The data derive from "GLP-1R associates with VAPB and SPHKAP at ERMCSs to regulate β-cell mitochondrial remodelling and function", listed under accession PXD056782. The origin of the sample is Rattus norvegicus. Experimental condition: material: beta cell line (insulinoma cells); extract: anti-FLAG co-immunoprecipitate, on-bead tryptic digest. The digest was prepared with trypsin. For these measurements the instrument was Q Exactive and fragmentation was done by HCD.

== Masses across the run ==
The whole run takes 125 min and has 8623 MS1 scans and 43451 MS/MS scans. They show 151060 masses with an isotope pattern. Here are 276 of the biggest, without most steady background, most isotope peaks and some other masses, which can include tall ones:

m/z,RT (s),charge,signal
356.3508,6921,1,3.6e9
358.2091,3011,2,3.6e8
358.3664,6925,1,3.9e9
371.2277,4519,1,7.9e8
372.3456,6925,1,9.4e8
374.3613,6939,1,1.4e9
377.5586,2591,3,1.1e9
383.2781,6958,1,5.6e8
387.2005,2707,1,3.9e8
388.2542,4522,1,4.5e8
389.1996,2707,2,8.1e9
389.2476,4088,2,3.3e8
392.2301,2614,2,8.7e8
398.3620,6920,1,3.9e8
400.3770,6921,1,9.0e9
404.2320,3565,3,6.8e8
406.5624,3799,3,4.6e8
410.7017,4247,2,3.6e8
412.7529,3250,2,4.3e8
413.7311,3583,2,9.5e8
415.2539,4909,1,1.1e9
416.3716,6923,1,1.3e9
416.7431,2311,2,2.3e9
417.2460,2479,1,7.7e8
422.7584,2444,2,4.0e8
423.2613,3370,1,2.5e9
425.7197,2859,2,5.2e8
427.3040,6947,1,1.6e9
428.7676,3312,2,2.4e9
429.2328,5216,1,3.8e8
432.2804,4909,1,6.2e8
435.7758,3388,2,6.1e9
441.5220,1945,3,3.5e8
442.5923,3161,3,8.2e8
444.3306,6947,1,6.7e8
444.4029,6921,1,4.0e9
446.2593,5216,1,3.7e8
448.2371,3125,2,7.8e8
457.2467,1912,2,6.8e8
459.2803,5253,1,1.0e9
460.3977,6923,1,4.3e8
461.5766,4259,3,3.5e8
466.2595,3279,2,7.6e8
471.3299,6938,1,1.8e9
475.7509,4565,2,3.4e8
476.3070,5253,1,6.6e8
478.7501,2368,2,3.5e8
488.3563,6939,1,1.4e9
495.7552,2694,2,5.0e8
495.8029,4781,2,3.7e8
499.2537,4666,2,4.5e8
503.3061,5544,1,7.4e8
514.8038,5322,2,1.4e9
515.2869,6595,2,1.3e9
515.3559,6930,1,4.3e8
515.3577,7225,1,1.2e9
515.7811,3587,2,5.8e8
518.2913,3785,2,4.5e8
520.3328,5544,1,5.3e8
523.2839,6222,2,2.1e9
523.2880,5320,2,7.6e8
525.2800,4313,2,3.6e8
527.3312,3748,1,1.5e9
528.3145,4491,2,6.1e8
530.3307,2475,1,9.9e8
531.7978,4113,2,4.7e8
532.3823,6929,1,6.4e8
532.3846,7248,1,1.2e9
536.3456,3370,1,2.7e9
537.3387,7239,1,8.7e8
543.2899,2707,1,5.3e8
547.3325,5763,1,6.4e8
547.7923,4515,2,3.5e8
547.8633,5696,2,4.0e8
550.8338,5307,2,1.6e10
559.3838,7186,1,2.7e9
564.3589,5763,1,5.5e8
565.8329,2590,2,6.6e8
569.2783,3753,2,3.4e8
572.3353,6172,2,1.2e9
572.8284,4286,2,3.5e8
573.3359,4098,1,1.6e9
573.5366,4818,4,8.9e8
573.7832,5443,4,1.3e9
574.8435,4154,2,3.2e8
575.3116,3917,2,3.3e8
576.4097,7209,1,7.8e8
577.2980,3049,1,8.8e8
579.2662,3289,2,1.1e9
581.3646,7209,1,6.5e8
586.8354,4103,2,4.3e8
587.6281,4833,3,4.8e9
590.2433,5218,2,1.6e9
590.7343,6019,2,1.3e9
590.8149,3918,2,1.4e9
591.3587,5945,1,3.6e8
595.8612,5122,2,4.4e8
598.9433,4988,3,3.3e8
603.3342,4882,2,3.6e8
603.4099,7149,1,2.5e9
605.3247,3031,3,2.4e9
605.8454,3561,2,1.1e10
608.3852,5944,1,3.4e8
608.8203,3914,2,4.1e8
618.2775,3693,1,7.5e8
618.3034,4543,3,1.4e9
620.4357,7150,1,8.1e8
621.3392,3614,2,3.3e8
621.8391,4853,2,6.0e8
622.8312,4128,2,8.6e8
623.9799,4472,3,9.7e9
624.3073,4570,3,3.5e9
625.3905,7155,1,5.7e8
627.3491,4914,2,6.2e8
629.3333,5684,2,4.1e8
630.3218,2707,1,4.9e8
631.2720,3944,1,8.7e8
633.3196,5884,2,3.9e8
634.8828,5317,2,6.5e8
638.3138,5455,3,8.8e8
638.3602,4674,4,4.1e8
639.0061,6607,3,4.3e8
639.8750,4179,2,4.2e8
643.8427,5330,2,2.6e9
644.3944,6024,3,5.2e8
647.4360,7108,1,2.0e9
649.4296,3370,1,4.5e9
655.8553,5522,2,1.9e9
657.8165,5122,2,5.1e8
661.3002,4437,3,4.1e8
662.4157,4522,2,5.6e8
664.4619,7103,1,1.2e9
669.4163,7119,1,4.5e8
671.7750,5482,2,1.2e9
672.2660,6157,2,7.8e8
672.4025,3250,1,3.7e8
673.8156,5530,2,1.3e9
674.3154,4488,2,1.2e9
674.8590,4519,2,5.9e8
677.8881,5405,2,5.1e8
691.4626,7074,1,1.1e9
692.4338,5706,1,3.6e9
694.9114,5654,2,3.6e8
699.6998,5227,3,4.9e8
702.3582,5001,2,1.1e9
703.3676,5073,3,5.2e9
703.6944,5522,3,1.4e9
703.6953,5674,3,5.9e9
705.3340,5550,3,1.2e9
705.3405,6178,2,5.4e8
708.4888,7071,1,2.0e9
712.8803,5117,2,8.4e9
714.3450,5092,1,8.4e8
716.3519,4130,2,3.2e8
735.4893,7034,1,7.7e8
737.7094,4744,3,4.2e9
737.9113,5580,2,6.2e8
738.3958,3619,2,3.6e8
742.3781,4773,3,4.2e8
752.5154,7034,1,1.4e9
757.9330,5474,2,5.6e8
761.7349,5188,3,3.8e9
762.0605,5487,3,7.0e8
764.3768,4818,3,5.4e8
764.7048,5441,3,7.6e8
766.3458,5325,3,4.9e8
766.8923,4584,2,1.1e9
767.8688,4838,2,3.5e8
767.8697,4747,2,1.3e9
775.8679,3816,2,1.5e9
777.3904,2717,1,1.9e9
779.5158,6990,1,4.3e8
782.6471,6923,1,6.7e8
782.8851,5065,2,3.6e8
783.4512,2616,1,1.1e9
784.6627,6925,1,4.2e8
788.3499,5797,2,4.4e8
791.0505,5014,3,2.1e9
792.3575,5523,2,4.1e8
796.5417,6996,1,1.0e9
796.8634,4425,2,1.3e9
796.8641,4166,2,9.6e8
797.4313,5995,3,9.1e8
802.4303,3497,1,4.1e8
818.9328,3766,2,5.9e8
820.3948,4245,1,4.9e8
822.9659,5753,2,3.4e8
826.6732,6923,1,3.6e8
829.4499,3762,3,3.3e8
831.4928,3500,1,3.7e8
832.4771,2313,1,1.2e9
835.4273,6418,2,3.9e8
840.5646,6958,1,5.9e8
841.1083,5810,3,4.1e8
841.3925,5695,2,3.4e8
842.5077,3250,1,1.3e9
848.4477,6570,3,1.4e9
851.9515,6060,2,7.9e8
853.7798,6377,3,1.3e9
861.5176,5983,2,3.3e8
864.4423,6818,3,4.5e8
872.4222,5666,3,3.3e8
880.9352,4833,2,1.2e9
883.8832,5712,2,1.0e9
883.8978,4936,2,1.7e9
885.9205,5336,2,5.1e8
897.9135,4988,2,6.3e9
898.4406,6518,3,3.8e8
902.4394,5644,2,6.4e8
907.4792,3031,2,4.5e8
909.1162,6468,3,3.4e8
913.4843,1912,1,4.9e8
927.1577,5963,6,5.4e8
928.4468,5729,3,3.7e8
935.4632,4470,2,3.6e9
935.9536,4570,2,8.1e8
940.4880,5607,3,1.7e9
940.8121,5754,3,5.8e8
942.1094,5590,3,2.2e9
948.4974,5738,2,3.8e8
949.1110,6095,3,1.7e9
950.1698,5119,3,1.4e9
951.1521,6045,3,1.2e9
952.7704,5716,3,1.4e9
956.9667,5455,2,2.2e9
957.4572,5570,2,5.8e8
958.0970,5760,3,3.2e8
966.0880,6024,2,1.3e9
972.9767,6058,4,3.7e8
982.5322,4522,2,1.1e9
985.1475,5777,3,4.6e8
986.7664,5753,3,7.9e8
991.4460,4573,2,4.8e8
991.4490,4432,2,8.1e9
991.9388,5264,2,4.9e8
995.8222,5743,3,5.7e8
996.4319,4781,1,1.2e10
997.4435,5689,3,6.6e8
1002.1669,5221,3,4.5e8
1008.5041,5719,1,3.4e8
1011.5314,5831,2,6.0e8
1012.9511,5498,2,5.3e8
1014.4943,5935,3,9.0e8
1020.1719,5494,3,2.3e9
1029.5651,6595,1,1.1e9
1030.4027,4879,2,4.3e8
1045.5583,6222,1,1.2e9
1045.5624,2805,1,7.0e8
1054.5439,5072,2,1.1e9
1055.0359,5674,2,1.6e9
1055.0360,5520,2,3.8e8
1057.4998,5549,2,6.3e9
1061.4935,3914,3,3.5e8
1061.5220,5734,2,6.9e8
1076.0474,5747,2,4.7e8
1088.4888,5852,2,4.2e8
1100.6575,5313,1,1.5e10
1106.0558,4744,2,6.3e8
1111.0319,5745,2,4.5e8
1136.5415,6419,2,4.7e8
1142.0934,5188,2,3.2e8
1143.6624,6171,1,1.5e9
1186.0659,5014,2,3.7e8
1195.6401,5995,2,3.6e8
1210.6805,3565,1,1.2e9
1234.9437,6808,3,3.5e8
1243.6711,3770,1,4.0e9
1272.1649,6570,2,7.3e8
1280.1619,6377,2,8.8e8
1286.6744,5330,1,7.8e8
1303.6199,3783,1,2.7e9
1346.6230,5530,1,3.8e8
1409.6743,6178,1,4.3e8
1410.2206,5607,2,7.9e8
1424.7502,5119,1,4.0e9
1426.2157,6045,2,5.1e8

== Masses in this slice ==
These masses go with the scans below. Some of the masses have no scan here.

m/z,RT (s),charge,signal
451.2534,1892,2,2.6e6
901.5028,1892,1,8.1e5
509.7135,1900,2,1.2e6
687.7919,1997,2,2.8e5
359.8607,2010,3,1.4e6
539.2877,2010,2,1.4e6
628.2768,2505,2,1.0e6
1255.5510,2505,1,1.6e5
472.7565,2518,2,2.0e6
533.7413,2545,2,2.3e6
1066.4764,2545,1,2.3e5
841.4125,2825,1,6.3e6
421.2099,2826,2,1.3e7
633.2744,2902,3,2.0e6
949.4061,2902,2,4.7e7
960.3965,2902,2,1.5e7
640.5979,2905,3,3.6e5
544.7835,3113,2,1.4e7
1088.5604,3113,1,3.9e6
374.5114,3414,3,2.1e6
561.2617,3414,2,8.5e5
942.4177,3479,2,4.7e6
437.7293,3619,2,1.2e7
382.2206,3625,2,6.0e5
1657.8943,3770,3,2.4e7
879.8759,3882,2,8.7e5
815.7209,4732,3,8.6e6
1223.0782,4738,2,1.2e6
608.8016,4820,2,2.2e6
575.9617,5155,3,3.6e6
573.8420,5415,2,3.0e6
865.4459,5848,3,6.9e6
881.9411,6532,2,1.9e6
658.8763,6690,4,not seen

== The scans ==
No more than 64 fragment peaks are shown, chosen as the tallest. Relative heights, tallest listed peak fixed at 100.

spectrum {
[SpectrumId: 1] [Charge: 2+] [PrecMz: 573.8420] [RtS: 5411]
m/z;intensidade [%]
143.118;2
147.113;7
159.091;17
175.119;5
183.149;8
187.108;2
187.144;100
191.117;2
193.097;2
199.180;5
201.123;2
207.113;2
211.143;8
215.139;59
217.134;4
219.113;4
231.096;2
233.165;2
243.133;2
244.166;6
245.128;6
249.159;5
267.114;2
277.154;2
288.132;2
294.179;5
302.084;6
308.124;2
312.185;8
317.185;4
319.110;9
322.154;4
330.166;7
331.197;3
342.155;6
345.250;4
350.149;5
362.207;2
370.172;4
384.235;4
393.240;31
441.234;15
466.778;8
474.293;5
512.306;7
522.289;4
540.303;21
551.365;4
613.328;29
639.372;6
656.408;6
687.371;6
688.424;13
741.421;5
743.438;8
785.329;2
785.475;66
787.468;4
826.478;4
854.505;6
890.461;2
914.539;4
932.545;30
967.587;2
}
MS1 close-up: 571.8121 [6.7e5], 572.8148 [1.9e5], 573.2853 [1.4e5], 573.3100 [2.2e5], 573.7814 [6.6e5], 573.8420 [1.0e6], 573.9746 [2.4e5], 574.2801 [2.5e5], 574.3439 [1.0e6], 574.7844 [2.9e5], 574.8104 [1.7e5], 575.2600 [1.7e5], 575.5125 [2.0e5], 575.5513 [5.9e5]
Labelled peaks: 147.113 is y1 +K, 345.250 is y3 +VV, 474.293 is y4 +E, 688.424 is y6 +LT, 785.475 is y7 +P, 393.240 is y7++, 932.545 is y8 +F, 466.778 is y8++, 215.139 is b2 +TL, 362.207 is b3 +F, 384.235 is y7-H2O++, 914.539 is y8-H2O, 187.144 is a2, 183.149 is int PL-CO, 211.143 is int PL, 217.134 is int FP-CO, 231.096 is int TE, 245.128 is int FP, 330.166 is int TEV, 441.234 is int PLTE, 540.303 is int PLTEV, 639.372 is int PLTEVV
Best match: TLFPLTEVVK
Reliability: almost certain

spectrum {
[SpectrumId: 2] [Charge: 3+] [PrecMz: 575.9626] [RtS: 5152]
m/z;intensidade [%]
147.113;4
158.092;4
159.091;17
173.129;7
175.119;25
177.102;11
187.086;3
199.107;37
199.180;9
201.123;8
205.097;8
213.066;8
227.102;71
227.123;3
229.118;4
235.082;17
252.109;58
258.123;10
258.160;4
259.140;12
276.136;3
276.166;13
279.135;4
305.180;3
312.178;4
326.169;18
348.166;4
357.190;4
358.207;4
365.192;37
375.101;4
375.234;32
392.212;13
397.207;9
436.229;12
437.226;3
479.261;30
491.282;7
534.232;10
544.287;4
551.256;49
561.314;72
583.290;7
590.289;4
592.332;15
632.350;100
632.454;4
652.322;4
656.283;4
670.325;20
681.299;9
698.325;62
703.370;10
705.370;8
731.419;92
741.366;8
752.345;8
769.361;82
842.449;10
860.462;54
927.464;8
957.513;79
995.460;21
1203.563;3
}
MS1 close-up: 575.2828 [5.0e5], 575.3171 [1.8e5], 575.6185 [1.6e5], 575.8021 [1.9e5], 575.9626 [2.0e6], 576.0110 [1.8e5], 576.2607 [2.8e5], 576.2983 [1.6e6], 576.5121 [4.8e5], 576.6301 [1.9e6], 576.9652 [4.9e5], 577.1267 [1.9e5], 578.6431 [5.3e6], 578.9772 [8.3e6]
Labelled peaks: 175.119 is y1 +R, 276.166 is y2 +T, 375.234 is y3 +V, 561.314 is y4 +W, 632.350 is y5 +A, 731.419 is y6 +V, 860.462 is y7 +E, 957.513 is y8 +P, 479.261 is y8++, 252.109 is b2 +NH, 365.192 is b3 +I, 436.229 is b4 +A, 551.256 is b5 +D, 698.325 is b6 +F, 769.361 is b7 +A, 995.460 is b9 +PE, 583.290 is b11++ +VA, 158.092 is y1-NH3, 259.140 is y2-NH3, 358.207 is y3-NH3, 544.287 is y4-NH3, 842.449 is y7-H2O, 235.082 is b2-NH3, 348.166 is b3-NH3, 534.232 is b5-NH3, 681.299 is b6-NH3, 670.325 is a6, 741.366 is a7, 173.129 is int VT-CO, 199.107 is int PE-CO, 201.123 is int VT, 227.102 is int PE, 229.118 is int EV, 258.123 is int AW, 326.169 is int PEV, 357.190 is int VAW, 397.207 is int APEV, 159.091 is imm W
Best match: NHIADFAPEVAWVTR
Reliability: almost certain
Probable second peptide in the scan: GFAFVEFSHLQDATR (3+, m/z 575.62): 205.097 is b2, 276.136 is b3, 590.289 is y5, 703.370 is y6, 927.464 is y8

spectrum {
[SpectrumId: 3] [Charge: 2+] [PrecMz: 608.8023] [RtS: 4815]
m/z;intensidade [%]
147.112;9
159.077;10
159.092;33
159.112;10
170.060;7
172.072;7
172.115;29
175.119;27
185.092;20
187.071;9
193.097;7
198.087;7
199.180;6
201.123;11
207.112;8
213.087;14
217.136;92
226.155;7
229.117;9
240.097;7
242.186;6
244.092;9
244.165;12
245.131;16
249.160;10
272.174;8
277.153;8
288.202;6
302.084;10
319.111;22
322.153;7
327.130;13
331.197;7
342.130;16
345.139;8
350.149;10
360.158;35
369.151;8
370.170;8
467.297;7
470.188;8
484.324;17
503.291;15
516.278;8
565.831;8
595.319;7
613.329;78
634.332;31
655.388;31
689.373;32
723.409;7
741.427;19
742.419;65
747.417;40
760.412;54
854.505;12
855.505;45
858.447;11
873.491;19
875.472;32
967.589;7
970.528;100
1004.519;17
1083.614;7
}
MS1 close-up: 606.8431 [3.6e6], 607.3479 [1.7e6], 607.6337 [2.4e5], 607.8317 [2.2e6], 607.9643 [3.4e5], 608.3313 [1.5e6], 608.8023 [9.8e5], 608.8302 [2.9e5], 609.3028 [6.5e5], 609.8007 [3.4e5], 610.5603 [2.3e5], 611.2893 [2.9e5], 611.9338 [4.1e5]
Labelled peaks: 175.119 is y1 +R, 288.202 is y2 +L, 503.291 is y4 +NT, 634.332 is y5 +M, 747.417 is y6 +L, 875.472 is y7 +Q, 1004.519 is y8 +E, 213.087 is b2 +DP, 342.130 is b3 +E, 470.188 is b4 +Q, 858.447 is y7-NH3, 185.092 is a2
Best match: DPEQLMNTLR
Reliability: almost certain
Probable second peptide in the scan: MIDLSGNPVLR (2+, m/z 607.83): 245.131 is b2, 360.158 is b3, 484.324 is y4, 655.388 is y6, 742.419 is y7, 855.505 is y8, 970.528 is y9, 1083.614 is y10

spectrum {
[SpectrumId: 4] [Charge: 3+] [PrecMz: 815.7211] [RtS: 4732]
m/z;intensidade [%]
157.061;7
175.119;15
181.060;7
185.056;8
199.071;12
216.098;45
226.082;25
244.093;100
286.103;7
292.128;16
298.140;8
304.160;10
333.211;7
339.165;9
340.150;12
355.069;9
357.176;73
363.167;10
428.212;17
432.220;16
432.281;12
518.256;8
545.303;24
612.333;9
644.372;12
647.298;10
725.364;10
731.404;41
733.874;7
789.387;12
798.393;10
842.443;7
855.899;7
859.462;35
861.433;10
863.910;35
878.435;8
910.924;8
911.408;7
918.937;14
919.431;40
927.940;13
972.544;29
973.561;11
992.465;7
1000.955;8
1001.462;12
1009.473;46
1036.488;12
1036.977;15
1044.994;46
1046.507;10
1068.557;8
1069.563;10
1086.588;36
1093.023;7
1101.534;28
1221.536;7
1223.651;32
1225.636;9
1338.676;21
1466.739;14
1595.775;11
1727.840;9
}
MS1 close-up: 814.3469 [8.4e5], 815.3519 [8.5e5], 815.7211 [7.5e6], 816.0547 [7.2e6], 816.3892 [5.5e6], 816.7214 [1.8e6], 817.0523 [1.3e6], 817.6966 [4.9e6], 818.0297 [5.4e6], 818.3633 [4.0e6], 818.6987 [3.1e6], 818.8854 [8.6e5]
Labelled peaks: 175.119 is y1 +R, 304.160 is y2 +E, 432.220 is y3 +Q, 545.303 is y4 +L, 644.372 is y5 +V, 731.404 is y6 +S, 859.462 is y7 +Q, 972.544 is y8 +L, 1086.588 is y9 +N, 1223.651 is y10 +H, 612.333 is y10++, 1338.676 is y11 +D, 1466.739 is y12 +Q, 733.874 is y12++, 1595.775 is y13 +E, 798.393 is y13++, 863.910 is y14++ +M, 927.940 is y15++ +Q, 1009.473 is y16++ +Y, 1044.994 is y17++ +A, 1101.534 is y18++ +L, 244.093 is b2 +NE, 357.176 is b3 +L, 428.212 is b4 +A, 842.443 is y7-NH3, 1069.563 is y9-NH3, 725.364 is y12-NH3++, 789.387 is y13-H2O++, 918.937 is y15-H2O++, 919.431 is y15-NH3++, 1000.955 is y16-NH3++, 1093.023 is y18-NH3++, 226.082 is b2-H2O, 339.165 is b3-H2O, 340.150 is b3-NH3, 216.098 is a2, 292.128 is int YQ, 363.167 is int AYQ, 1001.462 is y16-NH3++ M+1
Best match: NELAYQMEQDHNLQSVLQER
Reliability: almost certain

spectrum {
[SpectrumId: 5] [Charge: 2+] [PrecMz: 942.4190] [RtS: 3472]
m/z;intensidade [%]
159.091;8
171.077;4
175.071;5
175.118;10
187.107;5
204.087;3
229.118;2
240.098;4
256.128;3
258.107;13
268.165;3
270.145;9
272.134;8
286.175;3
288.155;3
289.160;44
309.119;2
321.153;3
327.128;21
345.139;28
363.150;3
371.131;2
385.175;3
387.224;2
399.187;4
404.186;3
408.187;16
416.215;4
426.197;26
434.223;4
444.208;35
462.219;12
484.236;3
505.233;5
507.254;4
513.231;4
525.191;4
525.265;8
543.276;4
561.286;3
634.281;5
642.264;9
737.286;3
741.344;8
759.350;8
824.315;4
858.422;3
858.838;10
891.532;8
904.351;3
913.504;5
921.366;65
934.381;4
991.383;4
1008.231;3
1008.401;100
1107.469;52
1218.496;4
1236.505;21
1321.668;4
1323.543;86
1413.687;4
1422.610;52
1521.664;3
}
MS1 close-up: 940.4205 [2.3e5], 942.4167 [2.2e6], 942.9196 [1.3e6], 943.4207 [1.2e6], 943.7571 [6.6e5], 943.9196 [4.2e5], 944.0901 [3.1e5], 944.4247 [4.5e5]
Labelled peaks: 175.118 is y1 +R, 289.160 is y2 +N, 404.186 is y3 +D, 505.233 is y4 +T, 634.281 is y5 +E, 737.286 is y6 +C, 824.315 is y7 +S, 921.366 is y8 +P, 1008.401 is y9 +S, 1107.469 is y10 +V, 1236.505 is y11 +E, 1323.543 is y12 +S, 1422.610 is y13 +V, 1521.664 is y14 +V, 175.071 is b2 +SS, 363.150 is b4 +TS, 462.219 is b5 +V, 561.286 is b6 +V, 272.134 is y2-NH3, 904.351 is y8-NH3, 991.383 is y9-NH3, 1218.496 is y11-H2O, 258.107 is b3-H2O, 345.139 is b4-H2O, 444.208 is b5-H2O, 543.276 is b6-H2O, 759.350 is b8-H2O, 858.422 is b9-H2O, 434.223 is a5, 187.107 is int SV, 229.118 is int EV, 268.165 is int SVV-H2O, 270.145 is int TSV-H2O, 286.175 is int SVV, 288.155 is int TSV, 387.224 is int TSVV
Best match: SSTSVVSEVSPSCETDNR
Reliability: almost certain

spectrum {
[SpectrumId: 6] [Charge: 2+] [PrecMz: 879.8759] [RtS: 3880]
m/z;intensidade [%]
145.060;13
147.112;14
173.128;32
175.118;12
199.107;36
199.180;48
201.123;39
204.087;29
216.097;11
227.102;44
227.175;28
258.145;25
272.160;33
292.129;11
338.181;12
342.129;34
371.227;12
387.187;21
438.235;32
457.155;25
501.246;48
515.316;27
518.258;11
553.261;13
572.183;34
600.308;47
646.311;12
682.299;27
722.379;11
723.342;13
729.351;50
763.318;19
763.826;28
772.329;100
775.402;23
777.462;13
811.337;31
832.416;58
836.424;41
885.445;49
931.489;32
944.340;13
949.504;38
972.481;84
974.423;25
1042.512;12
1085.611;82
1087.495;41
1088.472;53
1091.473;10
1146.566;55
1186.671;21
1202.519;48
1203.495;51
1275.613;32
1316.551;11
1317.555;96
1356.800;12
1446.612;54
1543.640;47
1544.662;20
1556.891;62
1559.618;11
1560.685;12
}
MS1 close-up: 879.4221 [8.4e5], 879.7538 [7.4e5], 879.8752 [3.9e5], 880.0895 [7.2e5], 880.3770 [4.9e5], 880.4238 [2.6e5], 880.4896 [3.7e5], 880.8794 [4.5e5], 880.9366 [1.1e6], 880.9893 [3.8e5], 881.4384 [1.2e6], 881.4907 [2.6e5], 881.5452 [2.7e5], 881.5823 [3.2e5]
Labelled peaks: 175.118 is y1 +R, 338.181 is y2 +Y, 501.246 is y3 +Y, 600.308 is y4 +V, 729.351 is y5 +E, 885.445 is y7 +GV, 972.481 is y8 +S, 1087.495 is y9 +D, 1202.519 is y10 +D, 1317.555 is y11 +D, 1446.612 is y12 +E, 1543.640 is y13 +P, 772.329 is y13++, 145.060 is b2 +SG, 216.097 is b3 +A, 763.318 is y13-H2O++, 763.826 is y13-NH3++, 342.129 is int PED, 457.155 is int PEDD, 572.183 is int PEDDD
Best match: SGAPEDDDSGVEVYYR
Reliability: almost certain
Probable second peptide in the scan: LLTQHENIKNEIDNYEEDYQK (3+, m/z 879.42): 147.112 is y1, 227.175 is b2, 438.235 is y3, 553.261 is y4, 682.299 is y5, 722.379 is b6, 836.424 is b7, 949.504 is b8

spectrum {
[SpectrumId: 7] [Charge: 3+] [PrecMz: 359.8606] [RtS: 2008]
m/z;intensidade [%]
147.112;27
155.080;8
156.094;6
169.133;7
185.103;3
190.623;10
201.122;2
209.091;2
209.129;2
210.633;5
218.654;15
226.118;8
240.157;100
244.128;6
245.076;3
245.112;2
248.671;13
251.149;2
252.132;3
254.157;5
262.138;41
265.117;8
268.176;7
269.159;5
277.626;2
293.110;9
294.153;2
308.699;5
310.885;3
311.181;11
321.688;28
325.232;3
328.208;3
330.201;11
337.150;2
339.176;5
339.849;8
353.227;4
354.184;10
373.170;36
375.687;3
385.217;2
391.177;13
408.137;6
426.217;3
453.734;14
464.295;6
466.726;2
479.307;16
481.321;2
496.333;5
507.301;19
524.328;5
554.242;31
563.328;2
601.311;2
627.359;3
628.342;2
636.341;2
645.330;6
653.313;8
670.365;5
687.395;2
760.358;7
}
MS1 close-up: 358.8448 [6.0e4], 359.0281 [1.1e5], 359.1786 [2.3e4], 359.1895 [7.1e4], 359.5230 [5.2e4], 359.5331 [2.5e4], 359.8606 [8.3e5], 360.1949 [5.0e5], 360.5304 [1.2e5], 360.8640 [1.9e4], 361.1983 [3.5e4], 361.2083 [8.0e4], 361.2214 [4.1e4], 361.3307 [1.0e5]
Labelled peaks: 147.112 is y1 +K, 262.138 is y2 +D, 391.177 is y3 +E, 554.242 is y4 +Y, 277.626 is y4++, 653.313 is y5 +V, 375.687 is y6++ +P, 453.734 is y7++ +R, 328.208 is b2 +[Carbamyl]-KR, 524.328 is b4 +PV, 687.395 is b5 +Y, 244.128 is y2-H2O, 245.112 is y2-NH3, 373.170 is y3-H2O, 311.181 is b2-NH3, 156.094 is b2-NH3++, 507.301 is b4-NH3, 254.157 is b4-NH3++, 670.365 is b5-NH3, 496.333 is a4, 354.184 is p-NH3+++, 245.076 is int ED, 265.117 is int YE-CO, 293.110 is int YE, 353.227 is int RPV, 408.137 is int YED
Best match: [Carbamyl]-KRPVYEDK
Reliability: highly likely

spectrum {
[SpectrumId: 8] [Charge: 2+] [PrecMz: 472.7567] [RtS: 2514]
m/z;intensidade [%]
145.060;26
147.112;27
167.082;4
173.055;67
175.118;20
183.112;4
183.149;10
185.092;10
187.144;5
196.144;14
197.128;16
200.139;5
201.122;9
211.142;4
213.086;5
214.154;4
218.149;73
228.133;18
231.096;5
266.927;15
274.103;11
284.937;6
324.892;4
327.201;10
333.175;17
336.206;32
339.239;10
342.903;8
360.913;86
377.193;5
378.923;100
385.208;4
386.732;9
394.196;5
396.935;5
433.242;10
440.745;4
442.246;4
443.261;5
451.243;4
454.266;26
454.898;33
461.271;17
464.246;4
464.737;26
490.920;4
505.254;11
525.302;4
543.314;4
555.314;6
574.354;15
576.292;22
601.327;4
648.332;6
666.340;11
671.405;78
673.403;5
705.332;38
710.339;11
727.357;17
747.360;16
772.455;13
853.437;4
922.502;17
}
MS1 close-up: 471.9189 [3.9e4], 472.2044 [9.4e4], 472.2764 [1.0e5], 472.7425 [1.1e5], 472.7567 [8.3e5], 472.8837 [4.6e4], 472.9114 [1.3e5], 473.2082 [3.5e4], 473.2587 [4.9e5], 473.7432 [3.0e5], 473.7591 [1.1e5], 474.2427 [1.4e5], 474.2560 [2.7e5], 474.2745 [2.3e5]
Labelled peaks: 147.112 is y1 +K, 218.149 is y2 +A, 333.175 is y3 +D, 461.271 is y4 +K, 574.354 is y5 +L, 671.405 is y6 +P, 336.206 is y6++, 772.455 is y7 +T, 386.732 is y7++, 173.055 is b1 +[Carbamyl]-E, 274.103 is b2 +T, 727.357 is b6, 200.139 is y2-H2O, 201.122 is y2-NH3, 443.261 is y4-H2O, 327.201 is y6-H2O++, 710.339 is b6-NH3, 145.060 is a1, 464.246 is p-NH3++, 183.149 is int PL-CO, 211.142 is int PL, 339.239 is int PLK, 454.266 is int PLKD, 525.302 is int PLKDA
Best match: [Carbamyl]-ETPLKDAK
Reliability: highly likely

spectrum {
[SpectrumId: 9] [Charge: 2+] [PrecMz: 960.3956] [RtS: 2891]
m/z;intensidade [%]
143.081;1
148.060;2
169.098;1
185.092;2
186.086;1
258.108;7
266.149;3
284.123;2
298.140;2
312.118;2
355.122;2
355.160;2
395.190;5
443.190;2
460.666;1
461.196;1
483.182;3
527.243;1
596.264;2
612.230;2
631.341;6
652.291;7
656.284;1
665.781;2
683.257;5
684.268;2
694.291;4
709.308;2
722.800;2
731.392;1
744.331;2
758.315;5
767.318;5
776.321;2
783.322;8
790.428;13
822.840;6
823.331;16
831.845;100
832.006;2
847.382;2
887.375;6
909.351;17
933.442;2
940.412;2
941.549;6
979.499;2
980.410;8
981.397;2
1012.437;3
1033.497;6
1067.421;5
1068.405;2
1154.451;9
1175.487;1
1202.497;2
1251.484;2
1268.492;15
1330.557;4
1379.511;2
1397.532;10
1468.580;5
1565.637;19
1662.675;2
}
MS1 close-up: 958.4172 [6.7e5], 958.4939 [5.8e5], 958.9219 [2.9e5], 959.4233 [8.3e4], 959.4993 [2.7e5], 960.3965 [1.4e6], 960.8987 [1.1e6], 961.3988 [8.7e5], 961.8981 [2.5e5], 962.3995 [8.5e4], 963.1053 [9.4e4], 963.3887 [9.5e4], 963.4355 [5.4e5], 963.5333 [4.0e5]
Labelled peaks: 355.122 is y4, 483.182 is y5 +Q, 612.230 is y6 +E, 683.257 is y7 +A, 909.351 is y9 +PE, 980.410 is y10 +A, 1067.421 is y11 +S, 1154.451 is y12 +S, 1268.492 is y13 +N, 1397.532 is y14 +E, 1468.580 is y15 +A, 1565.637 is y16 +P, 1662.675 is y17 +P, 143.081 is b2 +AA, 258.108 is b3 +D, 355.160 is b4 +P, 652.291 is b7 +PAE, 940.412 is b10 +NSS, 1251.484 is y13-NH3, 1379.511 is y14-H2O, 186.086 is int GGA, 266.149 is int PPA, 284.123 is int ADP, 298.140 is int PAE, 395.190 is int PPAE, 596.264 is int PPAENS
Best match: AADPPAENSSAPEAEQGGAE, carrying a sodium ion in place of a proton (+21.982 Da) at an undetermined site
Reliability: highly likely

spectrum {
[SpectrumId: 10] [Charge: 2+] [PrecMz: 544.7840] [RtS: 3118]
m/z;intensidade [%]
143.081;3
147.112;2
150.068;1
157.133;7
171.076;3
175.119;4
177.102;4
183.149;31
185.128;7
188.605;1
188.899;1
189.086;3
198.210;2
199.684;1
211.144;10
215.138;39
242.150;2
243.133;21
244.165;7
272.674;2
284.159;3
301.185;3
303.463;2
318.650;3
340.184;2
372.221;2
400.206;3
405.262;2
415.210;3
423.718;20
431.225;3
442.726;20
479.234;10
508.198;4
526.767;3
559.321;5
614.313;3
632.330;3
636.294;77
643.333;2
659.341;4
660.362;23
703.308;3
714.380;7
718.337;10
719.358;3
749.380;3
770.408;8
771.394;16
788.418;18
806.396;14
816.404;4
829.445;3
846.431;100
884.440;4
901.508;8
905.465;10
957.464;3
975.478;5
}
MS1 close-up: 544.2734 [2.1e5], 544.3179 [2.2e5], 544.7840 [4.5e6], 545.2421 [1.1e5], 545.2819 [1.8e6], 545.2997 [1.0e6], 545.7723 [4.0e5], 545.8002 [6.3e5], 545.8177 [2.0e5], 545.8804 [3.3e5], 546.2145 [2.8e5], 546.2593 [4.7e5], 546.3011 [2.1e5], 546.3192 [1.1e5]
Labelled peaks: 147.112 is y1 +K, 244.165 is y2 +P, 636.294 is y6, 318.650 is y6++, 749.380 is y7 +I, 846.431 is y8 +P, 423.718 is y8++, 975.478 is y9 +E, 243.133 is b2 +IE, 340.184 is b3 +P, 415.210 is y8-NH3++, 957.464 is y9-H2O, 479.234 is y9-H2O++, 215.138 is a2, 183.149 is int PI-CO, 211.144 is int PI
Best match: IEPIPGESPK plus a sodium ion in place of a proton (+21.982 Da), site not determined
Reliability: highly likely

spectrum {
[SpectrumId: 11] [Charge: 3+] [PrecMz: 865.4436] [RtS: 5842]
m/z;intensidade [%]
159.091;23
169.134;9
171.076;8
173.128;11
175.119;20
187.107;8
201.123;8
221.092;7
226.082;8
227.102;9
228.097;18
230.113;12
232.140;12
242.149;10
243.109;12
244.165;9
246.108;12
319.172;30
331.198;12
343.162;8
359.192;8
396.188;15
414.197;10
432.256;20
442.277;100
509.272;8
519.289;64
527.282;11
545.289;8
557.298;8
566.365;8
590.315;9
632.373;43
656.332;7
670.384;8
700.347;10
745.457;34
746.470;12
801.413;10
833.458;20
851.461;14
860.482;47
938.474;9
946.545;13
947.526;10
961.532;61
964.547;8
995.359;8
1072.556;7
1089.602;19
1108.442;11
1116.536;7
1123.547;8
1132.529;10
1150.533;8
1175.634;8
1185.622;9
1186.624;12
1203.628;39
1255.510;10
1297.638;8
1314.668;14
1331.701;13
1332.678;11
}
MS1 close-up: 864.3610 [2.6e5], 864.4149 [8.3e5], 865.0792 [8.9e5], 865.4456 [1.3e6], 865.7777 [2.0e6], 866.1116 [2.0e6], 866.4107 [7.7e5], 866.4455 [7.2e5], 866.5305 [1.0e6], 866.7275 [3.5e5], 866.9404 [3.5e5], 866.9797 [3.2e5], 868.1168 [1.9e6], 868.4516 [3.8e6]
Labelled peaks: 175.119 is y1 +R, 232.140 is y2 +G, 319.172 is y3 +S, 432.256 is y4 +L, 519.289 is y5 +S, 632.373 is y6 +L, 745.457 is y7 +L, 860.482 is y8 +D, 961.532 is y9 +T, 1089.602 is y10 +Q, 1203.628 is y11 +N, 1331.701 is y12 +Q, 246.108 is b3 +STG, 359.192 is b4 +L, 545.289 is b6 +SV, 1150.533 is b12, 1072.556 is y10-NH3, 1185.622 is y11-H2O, 1314.668 is y12-NH3, 171.076 is b2-H2O, 228.097 is b3-H2O, 527.282 is b6-H2O, 1132.529 is b12-H2O, 331.198 is a4, 173.128 is int LS-CO, 187.107 is int SV, 201.123 is int LS, 230.113 is int QT, 242.149 is int LQ, 243.109 is int QN, 1186.624 is y11-H2O M+1
Best match: STGLSVFNGGTELQNQTDLLSLSGR
Reliability: almost certain

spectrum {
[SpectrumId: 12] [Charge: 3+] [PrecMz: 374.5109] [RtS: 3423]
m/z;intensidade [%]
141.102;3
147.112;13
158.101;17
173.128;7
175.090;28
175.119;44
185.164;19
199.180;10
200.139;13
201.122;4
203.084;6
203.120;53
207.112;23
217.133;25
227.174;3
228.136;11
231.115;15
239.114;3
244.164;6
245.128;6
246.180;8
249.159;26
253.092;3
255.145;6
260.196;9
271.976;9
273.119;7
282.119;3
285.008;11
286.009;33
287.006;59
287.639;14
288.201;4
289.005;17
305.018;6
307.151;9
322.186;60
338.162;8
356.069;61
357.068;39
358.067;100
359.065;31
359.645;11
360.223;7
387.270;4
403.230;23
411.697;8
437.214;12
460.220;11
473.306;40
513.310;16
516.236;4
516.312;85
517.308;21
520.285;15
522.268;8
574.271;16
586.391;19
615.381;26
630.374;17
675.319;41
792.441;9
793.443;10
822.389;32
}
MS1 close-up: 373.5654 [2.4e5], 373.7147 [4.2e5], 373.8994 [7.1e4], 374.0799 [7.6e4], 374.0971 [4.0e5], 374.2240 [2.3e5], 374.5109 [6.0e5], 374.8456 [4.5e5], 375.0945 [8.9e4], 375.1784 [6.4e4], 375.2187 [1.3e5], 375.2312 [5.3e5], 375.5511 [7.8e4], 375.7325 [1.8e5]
Labelled peaks: 175.119 is y1 +R, 322.186 is y2 +F, 437.214 is y3 +D, 574.271 is y4 +H, 287.639 is y4++, 675.319 is y5 +T, 338.162 is y5++, 822.389 is y6 +F, 411.697 is y6++, 460.220 is y7++ +P, 307.151 is y7+++, 203.084 is b2 +MA, 175.090 is a2
Best match: MAPFTHDFR
Reliability: almost certain

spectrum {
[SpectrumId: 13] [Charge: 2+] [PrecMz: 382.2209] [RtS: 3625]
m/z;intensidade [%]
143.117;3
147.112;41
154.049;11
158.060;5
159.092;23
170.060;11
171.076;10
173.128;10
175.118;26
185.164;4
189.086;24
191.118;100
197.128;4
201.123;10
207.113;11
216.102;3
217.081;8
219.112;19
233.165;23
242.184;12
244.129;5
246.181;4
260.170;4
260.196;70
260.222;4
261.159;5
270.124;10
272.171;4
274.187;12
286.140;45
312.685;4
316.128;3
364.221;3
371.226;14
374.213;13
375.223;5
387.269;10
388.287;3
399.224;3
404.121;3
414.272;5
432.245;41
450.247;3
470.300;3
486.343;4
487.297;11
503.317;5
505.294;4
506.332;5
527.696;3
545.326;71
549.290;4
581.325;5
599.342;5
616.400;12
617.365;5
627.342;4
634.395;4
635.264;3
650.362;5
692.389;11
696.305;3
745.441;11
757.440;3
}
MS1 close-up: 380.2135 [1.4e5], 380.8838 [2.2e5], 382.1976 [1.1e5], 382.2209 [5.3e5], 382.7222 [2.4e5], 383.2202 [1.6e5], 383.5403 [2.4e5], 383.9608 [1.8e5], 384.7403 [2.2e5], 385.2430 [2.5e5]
Labelled peaks: 147.112 is y1 +K, 260.196 is y2 +I, 375.223 is y3 +D, 545.326 is y5 +AV, 219.112 is b2 +AF, 242.184 is y2-H2O, 191.118 is a2, 286.140 is int AVD, 399.224 is int AVDI
Best match: AFAVDIK
Reliability: highly likely

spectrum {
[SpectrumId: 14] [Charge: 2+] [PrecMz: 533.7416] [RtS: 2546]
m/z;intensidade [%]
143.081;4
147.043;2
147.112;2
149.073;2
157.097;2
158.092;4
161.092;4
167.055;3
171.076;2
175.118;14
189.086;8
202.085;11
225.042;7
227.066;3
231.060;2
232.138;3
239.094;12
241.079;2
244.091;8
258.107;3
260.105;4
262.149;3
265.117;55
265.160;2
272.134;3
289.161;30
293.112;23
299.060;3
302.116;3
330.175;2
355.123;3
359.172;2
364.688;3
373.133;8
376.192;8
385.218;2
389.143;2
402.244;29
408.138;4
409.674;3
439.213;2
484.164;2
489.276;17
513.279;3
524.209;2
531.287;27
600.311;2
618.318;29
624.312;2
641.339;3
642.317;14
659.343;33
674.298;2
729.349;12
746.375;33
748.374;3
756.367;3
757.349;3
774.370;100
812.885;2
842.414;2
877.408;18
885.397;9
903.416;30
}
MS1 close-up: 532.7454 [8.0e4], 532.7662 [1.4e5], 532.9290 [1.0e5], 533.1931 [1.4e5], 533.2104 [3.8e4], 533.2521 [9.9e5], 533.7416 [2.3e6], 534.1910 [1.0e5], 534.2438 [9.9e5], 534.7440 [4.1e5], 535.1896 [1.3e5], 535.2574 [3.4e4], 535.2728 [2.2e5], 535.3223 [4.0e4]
Labelled peaks: 175.118 is y1 +R, 232.138 is y2 +G, 289.161 is y3 +G, 402.244 is y4 +L, 531.287 is y5 +E, 659.343 is y6 +Q, 330.175 is y6++, 774.370 is y7 +D, 903.416 is y8 +E, 293.112 is b2 +YE, 408.138 is b3 +D, 158.092 is y1-NH3, 272.134 is y3-NH3, 385.218 is y4-NH3, 513.279 is y5-H2O, 641.339 is y6-H2O, 642.317 is y6-NH3, 757.349 is y7-NH3, 885.397 is y8-H2O, 265.117 is a2, 244.091 is int DQ, 258.107 is int QE, 355.123 is int EDQ-H2O, 373.133 is int EDQ
Best match: YEDQELGGR
Reliability: almost certain
Probable second peptide in the scan: STMQELNSR (2+, m/z 533.25): 189.086 is b2, 262.149 is y2, 376.192 is y3, 489.276 is y4, 618.318 is y5, 746.375 is y6

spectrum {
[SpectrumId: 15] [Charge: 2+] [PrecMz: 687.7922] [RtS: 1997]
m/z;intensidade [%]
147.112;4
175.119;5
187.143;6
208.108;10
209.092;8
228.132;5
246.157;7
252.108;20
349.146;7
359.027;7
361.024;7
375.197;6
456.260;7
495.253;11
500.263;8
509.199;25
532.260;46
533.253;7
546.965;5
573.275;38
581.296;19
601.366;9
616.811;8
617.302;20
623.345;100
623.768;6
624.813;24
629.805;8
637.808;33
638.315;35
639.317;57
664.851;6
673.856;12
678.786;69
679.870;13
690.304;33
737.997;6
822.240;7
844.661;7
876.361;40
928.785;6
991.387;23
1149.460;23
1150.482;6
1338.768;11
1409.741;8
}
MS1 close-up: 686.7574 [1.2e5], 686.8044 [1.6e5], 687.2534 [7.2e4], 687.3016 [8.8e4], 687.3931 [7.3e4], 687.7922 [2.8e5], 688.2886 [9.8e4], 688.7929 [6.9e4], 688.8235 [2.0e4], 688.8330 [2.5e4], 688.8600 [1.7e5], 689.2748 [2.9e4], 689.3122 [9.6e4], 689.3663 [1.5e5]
Labelled peaks: 175.119 is y1 +R, 246.157 is y2 +A, 375.197 is y3 +E, 690.304 is y6 +GEE, 876.361 is y8 +GE, 991.387 is y9 +D, 1149.460 is y11 +GT, 623.768 is y12++ +P, 208.108 is b2-H2O, 209.092 is b2-NH3, 678.786 is p-H2O++
Best match: QPGTDGEGEEEAR
Reliability: almost certain

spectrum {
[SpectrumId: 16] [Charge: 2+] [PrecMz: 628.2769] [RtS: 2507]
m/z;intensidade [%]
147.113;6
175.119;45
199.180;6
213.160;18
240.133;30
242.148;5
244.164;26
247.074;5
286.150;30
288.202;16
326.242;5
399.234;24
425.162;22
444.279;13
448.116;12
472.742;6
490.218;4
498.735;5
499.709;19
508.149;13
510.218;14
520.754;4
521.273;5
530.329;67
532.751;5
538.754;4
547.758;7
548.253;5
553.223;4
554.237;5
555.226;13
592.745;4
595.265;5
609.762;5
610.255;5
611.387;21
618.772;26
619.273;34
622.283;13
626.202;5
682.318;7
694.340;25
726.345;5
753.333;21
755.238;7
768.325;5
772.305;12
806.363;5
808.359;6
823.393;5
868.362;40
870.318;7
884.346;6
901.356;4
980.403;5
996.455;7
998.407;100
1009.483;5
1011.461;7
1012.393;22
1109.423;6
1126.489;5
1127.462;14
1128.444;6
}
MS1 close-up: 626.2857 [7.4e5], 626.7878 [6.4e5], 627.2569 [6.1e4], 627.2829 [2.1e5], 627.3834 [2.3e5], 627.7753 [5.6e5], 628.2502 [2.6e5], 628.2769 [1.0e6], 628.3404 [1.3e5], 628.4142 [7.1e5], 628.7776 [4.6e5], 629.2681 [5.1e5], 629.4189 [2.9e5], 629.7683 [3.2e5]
Labelled peaks: 147.113 is y1 +K, 244.164 is y2 +P, 510.218 is y4 +D[Cation:Na]E, 772.305 is y6 +FD, 901.356 is y7 +E, 998.407 is y8 +P, 499.709 is y8++, 1127.462 is y9 +E, 1012.393 is b8, 1109.423 is b9 +P, 555.226 is b9++, 980.403 is y8-H2O, 240.133 is b2-H2O, 619.273 is p-H2O++
Best match: KEPEFDDEPK + a sodium ion in place of a proton (+21.982 Da) (site open)
Reliability: highly likely

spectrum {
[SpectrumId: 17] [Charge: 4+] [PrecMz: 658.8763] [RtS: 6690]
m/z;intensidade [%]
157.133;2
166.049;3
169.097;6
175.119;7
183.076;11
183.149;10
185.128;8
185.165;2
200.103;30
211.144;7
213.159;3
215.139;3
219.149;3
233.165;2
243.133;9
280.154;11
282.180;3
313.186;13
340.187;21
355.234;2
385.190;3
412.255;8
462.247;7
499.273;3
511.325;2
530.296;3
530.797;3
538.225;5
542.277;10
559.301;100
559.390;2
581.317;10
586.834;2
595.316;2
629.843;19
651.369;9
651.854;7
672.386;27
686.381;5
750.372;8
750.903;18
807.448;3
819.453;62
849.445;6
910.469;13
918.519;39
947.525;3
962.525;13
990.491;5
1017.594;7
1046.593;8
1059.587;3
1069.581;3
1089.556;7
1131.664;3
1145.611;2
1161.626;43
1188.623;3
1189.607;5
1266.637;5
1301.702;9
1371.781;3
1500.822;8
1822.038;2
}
Labelled peaks: 175.119 is y1 +R, 462.247 is y4 +ALC, 559.301 is y5 +P, 280.154 is y5++, 672.386 is y6 +L, 819.453 is y7 +F, 918.519 is y8 +V, 1017.594 is y9 +V, 200.103 is b2 +AQ, 313.186 is b3 +L, 412.255 is b4 +V, 511.325 is b5 +V, 947.525 is b9, 1046.593 is b10 +V, 1161.626 is b11 +D, 581.317 is b11++, 629.843 is b12++ +P, 1371.781 is b13 +I, 686.381 is b13++, 1500.822 is b14 +E, 750.903 is b14++, 807.448 is b15++ +L, 542.277 is y5-NH3, 183.076 is b2-NH3, 157.133 is int IA-CO, 169.097 is int PA, 183.149 is int PI-CO, 185.128 is int IA, 185.165 is int LV-CO, 211.144 is int PI, 213.159 is int LV, 215.139 is int IE-CO, 243.133 is int IE, 282.180 is int LPA, 340.187 is int PIE, 385.190 is int PALC
Best match: AQLVVIAHDVDPIELVVFLPALCR as its M+2 isotope
Reliability: almost certain

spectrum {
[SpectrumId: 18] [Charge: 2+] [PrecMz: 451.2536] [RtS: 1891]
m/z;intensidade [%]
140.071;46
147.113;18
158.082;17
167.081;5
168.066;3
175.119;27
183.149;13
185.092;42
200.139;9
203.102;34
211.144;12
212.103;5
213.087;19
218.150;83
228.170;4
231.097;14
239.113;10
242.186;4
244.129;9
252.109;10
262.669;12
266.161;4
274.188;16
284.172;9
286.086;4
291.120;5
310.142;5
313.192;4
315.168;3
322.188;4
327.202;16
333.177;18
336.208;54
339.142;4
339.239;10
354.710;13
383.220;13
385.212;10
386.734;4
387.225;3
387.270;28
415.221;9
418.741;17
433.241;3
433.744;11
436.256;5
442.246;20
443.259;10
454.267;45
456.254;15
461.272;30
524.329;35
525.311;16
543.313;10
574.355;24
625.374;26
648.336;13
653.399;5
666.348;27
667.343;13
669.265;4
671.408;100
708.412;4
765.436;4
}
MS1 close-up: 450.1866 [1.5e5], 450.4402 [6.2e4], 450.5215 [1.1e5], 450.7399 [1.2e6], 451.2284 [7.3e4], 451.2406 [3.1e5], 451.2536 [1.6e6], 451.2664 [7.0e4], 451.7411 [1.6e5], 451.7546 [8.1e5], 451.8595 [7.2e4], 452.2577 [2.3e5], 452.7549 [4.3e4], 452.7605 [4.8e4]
Against scan 8, the neutral mass is about 43.01 Da lighter. Recurring here: that scan's y1, y2, y3, y4, y5, y6, y6++ and y7++. Shifted by that mass: scan 8's b2 to 231.097.
Labelled peaks: 147.113 is y1 +K, 218.150 is y2 +A, 333.177 is y3 +D, 461.272 is y4 +K, 574.355 is y5 +L, 671.408 is y6 +P, 336.208 is y6++, 386.734 is y7++ +T, 231.097 is b2 +ET, 200.139 is y2-H2O, 315.168 is y3-H2O, 443.259 is y4-H2O, 653.399 is y6-H2O, 327.202 is y6-H2O++, 213.087 is b2-H2O, 310.142 is b3-H2O, 666.348 is b6-H2O, 203.102 is a2, 442.246 is p-H2O++, 183.149 is int PL-CO, 211.144 is int PL, 242.186 is int LK, 244.129 is int KD, 339.239 is int PLK, 454.267 is int PLKD
Best match: ETPLKDAK
Reliability: almost certain

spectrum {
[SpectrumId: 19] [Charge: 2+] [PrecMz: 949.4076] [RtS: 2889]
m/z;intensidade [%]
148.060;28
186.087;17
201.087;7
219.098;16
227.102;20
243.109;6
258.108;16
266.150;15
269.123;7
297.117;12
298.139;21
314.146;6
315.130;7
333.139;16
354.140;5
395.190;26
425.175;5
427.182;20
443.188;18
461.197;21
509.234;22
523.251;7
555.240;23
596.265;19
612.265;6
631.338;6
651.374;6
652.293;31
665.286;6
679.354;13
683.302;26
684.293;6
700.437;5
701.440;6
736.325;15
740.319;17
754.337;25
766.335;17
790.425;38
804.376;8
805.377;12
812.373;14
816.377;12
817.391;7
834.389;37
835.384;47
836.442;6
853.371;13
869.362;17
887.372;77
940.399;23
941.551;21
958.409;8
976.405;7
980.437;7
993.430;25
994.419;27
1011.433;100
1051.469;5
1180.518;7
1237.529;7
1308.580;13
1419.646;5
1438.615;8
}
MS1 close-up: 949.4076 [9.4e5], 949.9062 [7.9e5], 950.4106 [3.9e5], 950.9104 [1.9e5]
Against scan 9, this peptide measures about 21.98 Da lighter. Recurring here: that scan's b3, b7 and b10. Moved by the same mass: that scan's y4 to 333.139, y5 to 461.197, y9 to 887.372.
Labelled peaks: 148.060 is y1 +E, 219.098 is y2 +A, 333.139 is y4 +GG, 461.197 is y5 +Q, 887.372 is y9, 958.409 is y10 +A, 258.108 is b3 +AAD, 523.251 is b6 +PPA, 652.293 is b7 +E, 766.335 is b8 +N, 853.371 is b9 +S, 940.399 is b10 +S, 1011.433 is b11 +A, 1237.529 is b13 +PE, 201.087 is y2-H2O, 315.130 is y4-H2O, 443.188 is y5-H2O, 869.362 is y9-H2O, 993.430 is b11-H2O, 186.087 is int QG, 227.102 is int PE, 243.109 is int QGG, 266.150 is int PPA, 298.139 is int PAE, 314.146 is int QGGA, 395.190 is int PPAE, 427.182 is int PEAE, 509.234 is int PPAEN, 555.240 is int PEAEQ, 596.265 is int PPAENS, 612.265 is int PEAEQG
Best match: AADPPAENSSAPEAEQGGAE
Reliability: almost certain

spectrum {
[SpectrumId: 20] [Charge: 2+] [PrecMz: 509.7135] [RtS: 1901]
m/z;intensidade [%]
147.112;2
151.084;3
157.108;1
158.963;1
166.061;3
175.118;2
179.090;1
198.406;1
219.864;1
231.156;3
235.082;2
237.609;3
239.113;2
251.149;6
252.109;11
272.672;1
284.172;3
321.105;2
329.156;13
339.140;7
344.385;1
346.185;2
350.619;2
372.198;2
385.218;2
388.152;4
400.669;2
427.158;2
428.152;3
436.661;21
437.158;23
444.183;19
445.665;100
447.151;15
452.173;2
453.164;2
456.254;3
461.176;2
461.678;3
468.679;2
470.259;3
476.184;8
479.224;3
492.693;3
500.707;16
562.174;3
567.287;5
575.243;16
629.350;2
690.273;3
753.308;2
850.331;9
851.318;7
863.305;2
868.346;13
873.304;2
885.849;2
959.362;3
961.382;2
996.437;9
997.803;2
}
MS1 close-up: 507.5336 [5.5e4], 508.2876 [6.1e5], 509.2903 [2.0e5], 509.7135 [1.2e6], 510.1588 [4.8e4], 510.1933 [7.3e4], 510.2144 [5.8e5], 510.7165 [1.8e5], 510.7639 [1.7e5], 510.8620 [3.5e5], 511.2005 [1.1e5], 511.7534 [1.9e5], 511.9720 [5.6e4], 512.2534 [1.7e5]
Labelled peaks: nothing assigned
Best match: none found

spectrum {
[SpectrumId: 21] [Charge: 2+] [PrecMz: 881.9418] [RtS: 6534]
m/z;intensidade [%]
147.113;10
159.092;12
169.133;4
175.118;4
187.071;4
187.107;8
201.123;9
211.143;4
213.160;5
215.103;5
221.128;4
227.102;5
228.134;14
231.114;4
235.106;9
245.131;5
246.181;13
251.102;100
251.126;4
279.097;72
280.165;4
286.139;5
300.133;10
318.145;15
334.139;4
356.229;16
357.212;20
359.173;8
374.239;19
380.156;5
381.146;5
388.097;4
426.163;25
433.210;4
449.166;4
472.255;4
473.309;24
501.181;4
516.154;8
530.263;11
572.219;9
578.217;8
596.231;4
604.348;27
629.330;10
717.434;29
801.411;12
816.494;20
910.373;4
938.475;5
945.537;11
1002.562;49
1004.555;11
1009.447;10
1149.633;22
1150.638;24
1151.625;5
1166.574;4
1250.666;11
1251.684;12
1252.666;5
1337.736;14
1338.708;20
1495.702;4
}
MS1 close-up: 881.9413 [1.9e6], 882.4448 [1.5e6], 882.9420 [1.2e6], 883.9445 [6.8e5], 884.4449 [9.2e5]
Labelled peaks: 147.113 is y1 +K, 246.181 is y2 +V, 374.239 is y3 +Q, 473.309 is y4 +V, 604.348 is y5 +M, 717.434 is y6 +L, 816.494 is y7 +V, 945.537 is y8 +E, 1002.562 is y9 +G, 1149.633 is y10 +F, 1250.666 is y11 +T, 279.097 is b2 +DY, 426.163 is b3 +F, 356.229 is y3-H2O, 357.212 is y3-NH3, 596.231 is b5-H2O, 251.102 is a2, 187.071 is int GE, 213.160 is int VL, 228.134 is int VQ, 231.114 is int MV, 235.106 is int FS, 245.131 is int LM, 286.139 is int GEV, 334.139 is int FGE, 359.173 is int MVQ, 433.210 is int FGEV, 472.255 is int LMVQ, 1150.638 is y10 M+1
Best match: DYFSTFGEVLMVQVK
Reliability: almost certain

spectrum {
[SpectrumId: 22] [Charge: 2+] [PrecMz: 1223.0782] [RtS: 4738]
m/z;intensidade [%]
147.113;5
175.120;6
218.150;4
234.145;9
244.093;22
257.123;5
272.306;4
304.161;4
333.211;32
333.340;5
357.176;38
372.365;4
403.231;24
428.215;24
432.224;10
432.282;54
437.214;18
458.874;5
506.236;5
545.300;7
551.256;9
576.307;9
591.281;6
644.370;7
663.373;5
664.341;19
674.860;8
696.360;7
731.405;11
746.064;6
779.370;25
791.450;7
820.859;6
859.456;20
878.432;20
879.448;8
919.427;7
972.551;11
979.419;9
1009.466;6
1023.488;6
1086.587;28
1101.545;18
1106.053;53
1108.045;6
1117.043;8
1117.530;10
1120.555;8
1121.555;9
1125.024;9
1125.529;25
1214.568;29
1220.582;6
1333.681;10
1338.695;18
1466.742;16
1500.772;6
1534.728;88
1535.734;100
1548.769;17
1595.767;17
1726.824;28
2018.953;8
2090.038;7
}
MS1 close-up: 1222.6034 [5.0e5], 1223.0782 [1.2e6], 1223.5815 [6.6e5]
Same neutral mass as scan 4, at another charge and at about the same time. Recurring here: scan 4's y7, y8, y9, y11, y12, y13, y16++ and y18++.
Labelled peaks: 175.120 is y1 +R, 304.161 is y2 +E, 432.224 is y3 +Q, 545.300 is y4 +L, 644.370 is y5 +V, 731.405 is y6 +S, 859.456 is y7 +Q, 972.551 is y8 +L, 1086.587 is y9 +N, 1338.695 is y11 +DH, 1466.742 is y12 +Q, 1595.767 is y13 +E, 1726.824 is y14 +M, 1009.466 is y16++ +YQ, 1101.545 is y18++ +LA, 244.093 is b2 +NE, 357.176 is b3 +L, 428.215 is b4 +A, 591.281 is b5 +Y, 979.419 is b8 +QME, 919.427 is y15-NH3++, 1214.568 is p-NH3++
Best match: NELAYQMEQDHNLQSVLQER
Reliability: almost certain

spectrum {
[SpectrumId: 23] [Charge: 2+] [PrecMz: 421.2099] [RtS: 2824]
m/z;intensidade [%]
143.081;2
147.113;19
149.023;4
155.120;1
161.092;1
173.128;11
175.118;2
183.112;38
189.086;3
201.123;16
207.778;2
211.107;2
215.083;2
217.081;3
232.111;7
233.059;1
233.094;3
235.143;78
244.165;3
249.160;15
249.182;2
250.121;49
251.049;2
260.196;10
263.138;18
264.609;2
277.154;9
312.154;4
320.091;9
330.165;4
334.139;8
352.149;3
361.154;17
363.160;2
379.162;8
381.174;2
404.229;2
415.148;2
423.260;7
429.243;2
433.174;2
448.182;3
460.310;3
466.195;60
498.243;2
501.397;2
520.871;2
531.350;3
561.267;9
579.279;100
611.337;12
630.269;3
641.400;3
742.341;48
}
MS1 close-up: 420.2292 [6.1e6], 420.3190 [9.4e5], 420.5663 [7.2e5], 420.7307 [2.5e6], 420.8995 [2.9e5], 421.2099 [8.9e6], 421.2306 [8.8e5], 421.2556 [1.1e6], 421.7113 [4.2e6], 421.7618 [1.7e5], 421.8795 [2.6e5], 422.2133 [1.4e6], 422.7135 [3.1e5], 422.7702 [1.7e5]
Labelled peaks: 147.113 is y1 +K, 250.121 is y2 +C, 379.162 is y3 +E, 466.195 is y4 +S, 579.279 is y5 +L, 742.341 is y6 +Y, 263.138 is b2 +VY, 232.111 is y2-H2O, 233.094 is y2-NH3, 361.154 is y3-H2O, 448.182 is y4-H2O, 561.267 is y5-H2O, 363.160 is y6-NH3++, 235.143 is a2, 173.128 is int LS-CO, 183.112 is int LS-H2O, 189.086 is int SE-CO, 201.123 is int LS, 217.081 is int SE, 233.059 is int EC, 249.160 is int YL-CO, 277.154 is int YL, 312.154 is int LSE-H2O, 320.091 is int SEC, 330.165 is int LSE, 433.174 is int LSEC
Best match: VYLSECK
Reliability: almost certain

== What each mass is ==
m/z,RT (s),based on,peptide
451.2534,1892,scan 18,ETPLKDAK
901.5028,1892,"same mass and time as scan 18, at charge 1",ETPLKDAK
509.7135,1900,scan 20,unassigned
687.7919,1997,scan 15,QPGTDGEGEEEAR
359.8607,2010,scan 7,[Carbamyl]-KRPVYEDK
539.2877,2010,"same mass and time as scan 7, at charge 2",[Carbamyl]-KRPVYEDK
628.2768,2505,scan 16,KEPEFDDEPK with a sodium ion in place of a proton (+21.982 Da); the site is not settled
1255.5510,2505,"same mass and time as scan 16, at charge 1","KEPEFDDEPK, carrying a sodium ion in place of a proton (+21.982 Da) at an undetermined site"
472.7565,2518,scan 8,[Carbamyl]-ETPLKDAK
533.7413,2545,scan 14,YEDQELGGR
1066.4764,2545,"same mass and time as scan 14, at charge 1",YEDQELGGR
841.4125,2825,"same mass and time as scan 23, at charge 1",VYLSECK
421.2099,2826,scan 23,VYLSECK
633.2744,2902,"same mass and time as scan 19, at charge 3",AADPPAENSSAPEAEQGGAE
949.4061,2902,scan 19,AADPPAENSSAPEAEQGGAE
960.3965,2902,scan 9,"AADPPAENSSAPEAEQGGAE, carrying a sodium ion in place of a proton (+21.982 Da) at an undetermined site"
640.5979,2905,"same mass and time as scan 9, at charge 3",AADPPAENSSAPEAEQGGAE + a sodium ion in place of a proton (+21.982 Da) (site open)
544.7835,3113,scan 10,IEPIPGESPK with a sodium ion in place of a proton (+21.982 Da); the site is not settled
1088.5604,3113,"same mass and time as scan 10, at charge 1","IEPIPGESPK plus a sodium ion in place of a proton (+21.982 Da), site not determined"
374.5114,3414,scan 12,MAPFTHDFR
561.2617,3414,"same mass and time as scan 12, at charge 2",MAPFTHDFR
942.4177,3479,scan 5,SSTSVVSEVSPSCETDNR
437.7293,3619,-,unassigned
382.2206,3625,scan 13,AFAVDIK
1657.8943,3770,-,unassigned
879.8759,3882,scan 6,SGAPEDDDSGVEVYYR
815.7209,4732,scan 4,NELAYQMEQDHNLQSVLQER
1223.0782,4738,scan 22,NELAYQMEQDHNLQSVLQER
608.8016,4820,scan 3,DPEQLMNTLR
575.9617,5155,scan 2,NHIADFAPEVAWVTR
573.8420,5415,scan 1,TLFPLTEVVK
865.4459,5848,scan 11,STGLSVFNGGTELQNQTDLLSLSGR
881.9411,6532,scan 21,DYFSTFGEVLMVQVK
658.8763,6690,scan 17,AQLVVIAHDVDPIELVVFLPALCR as its M+2 isotope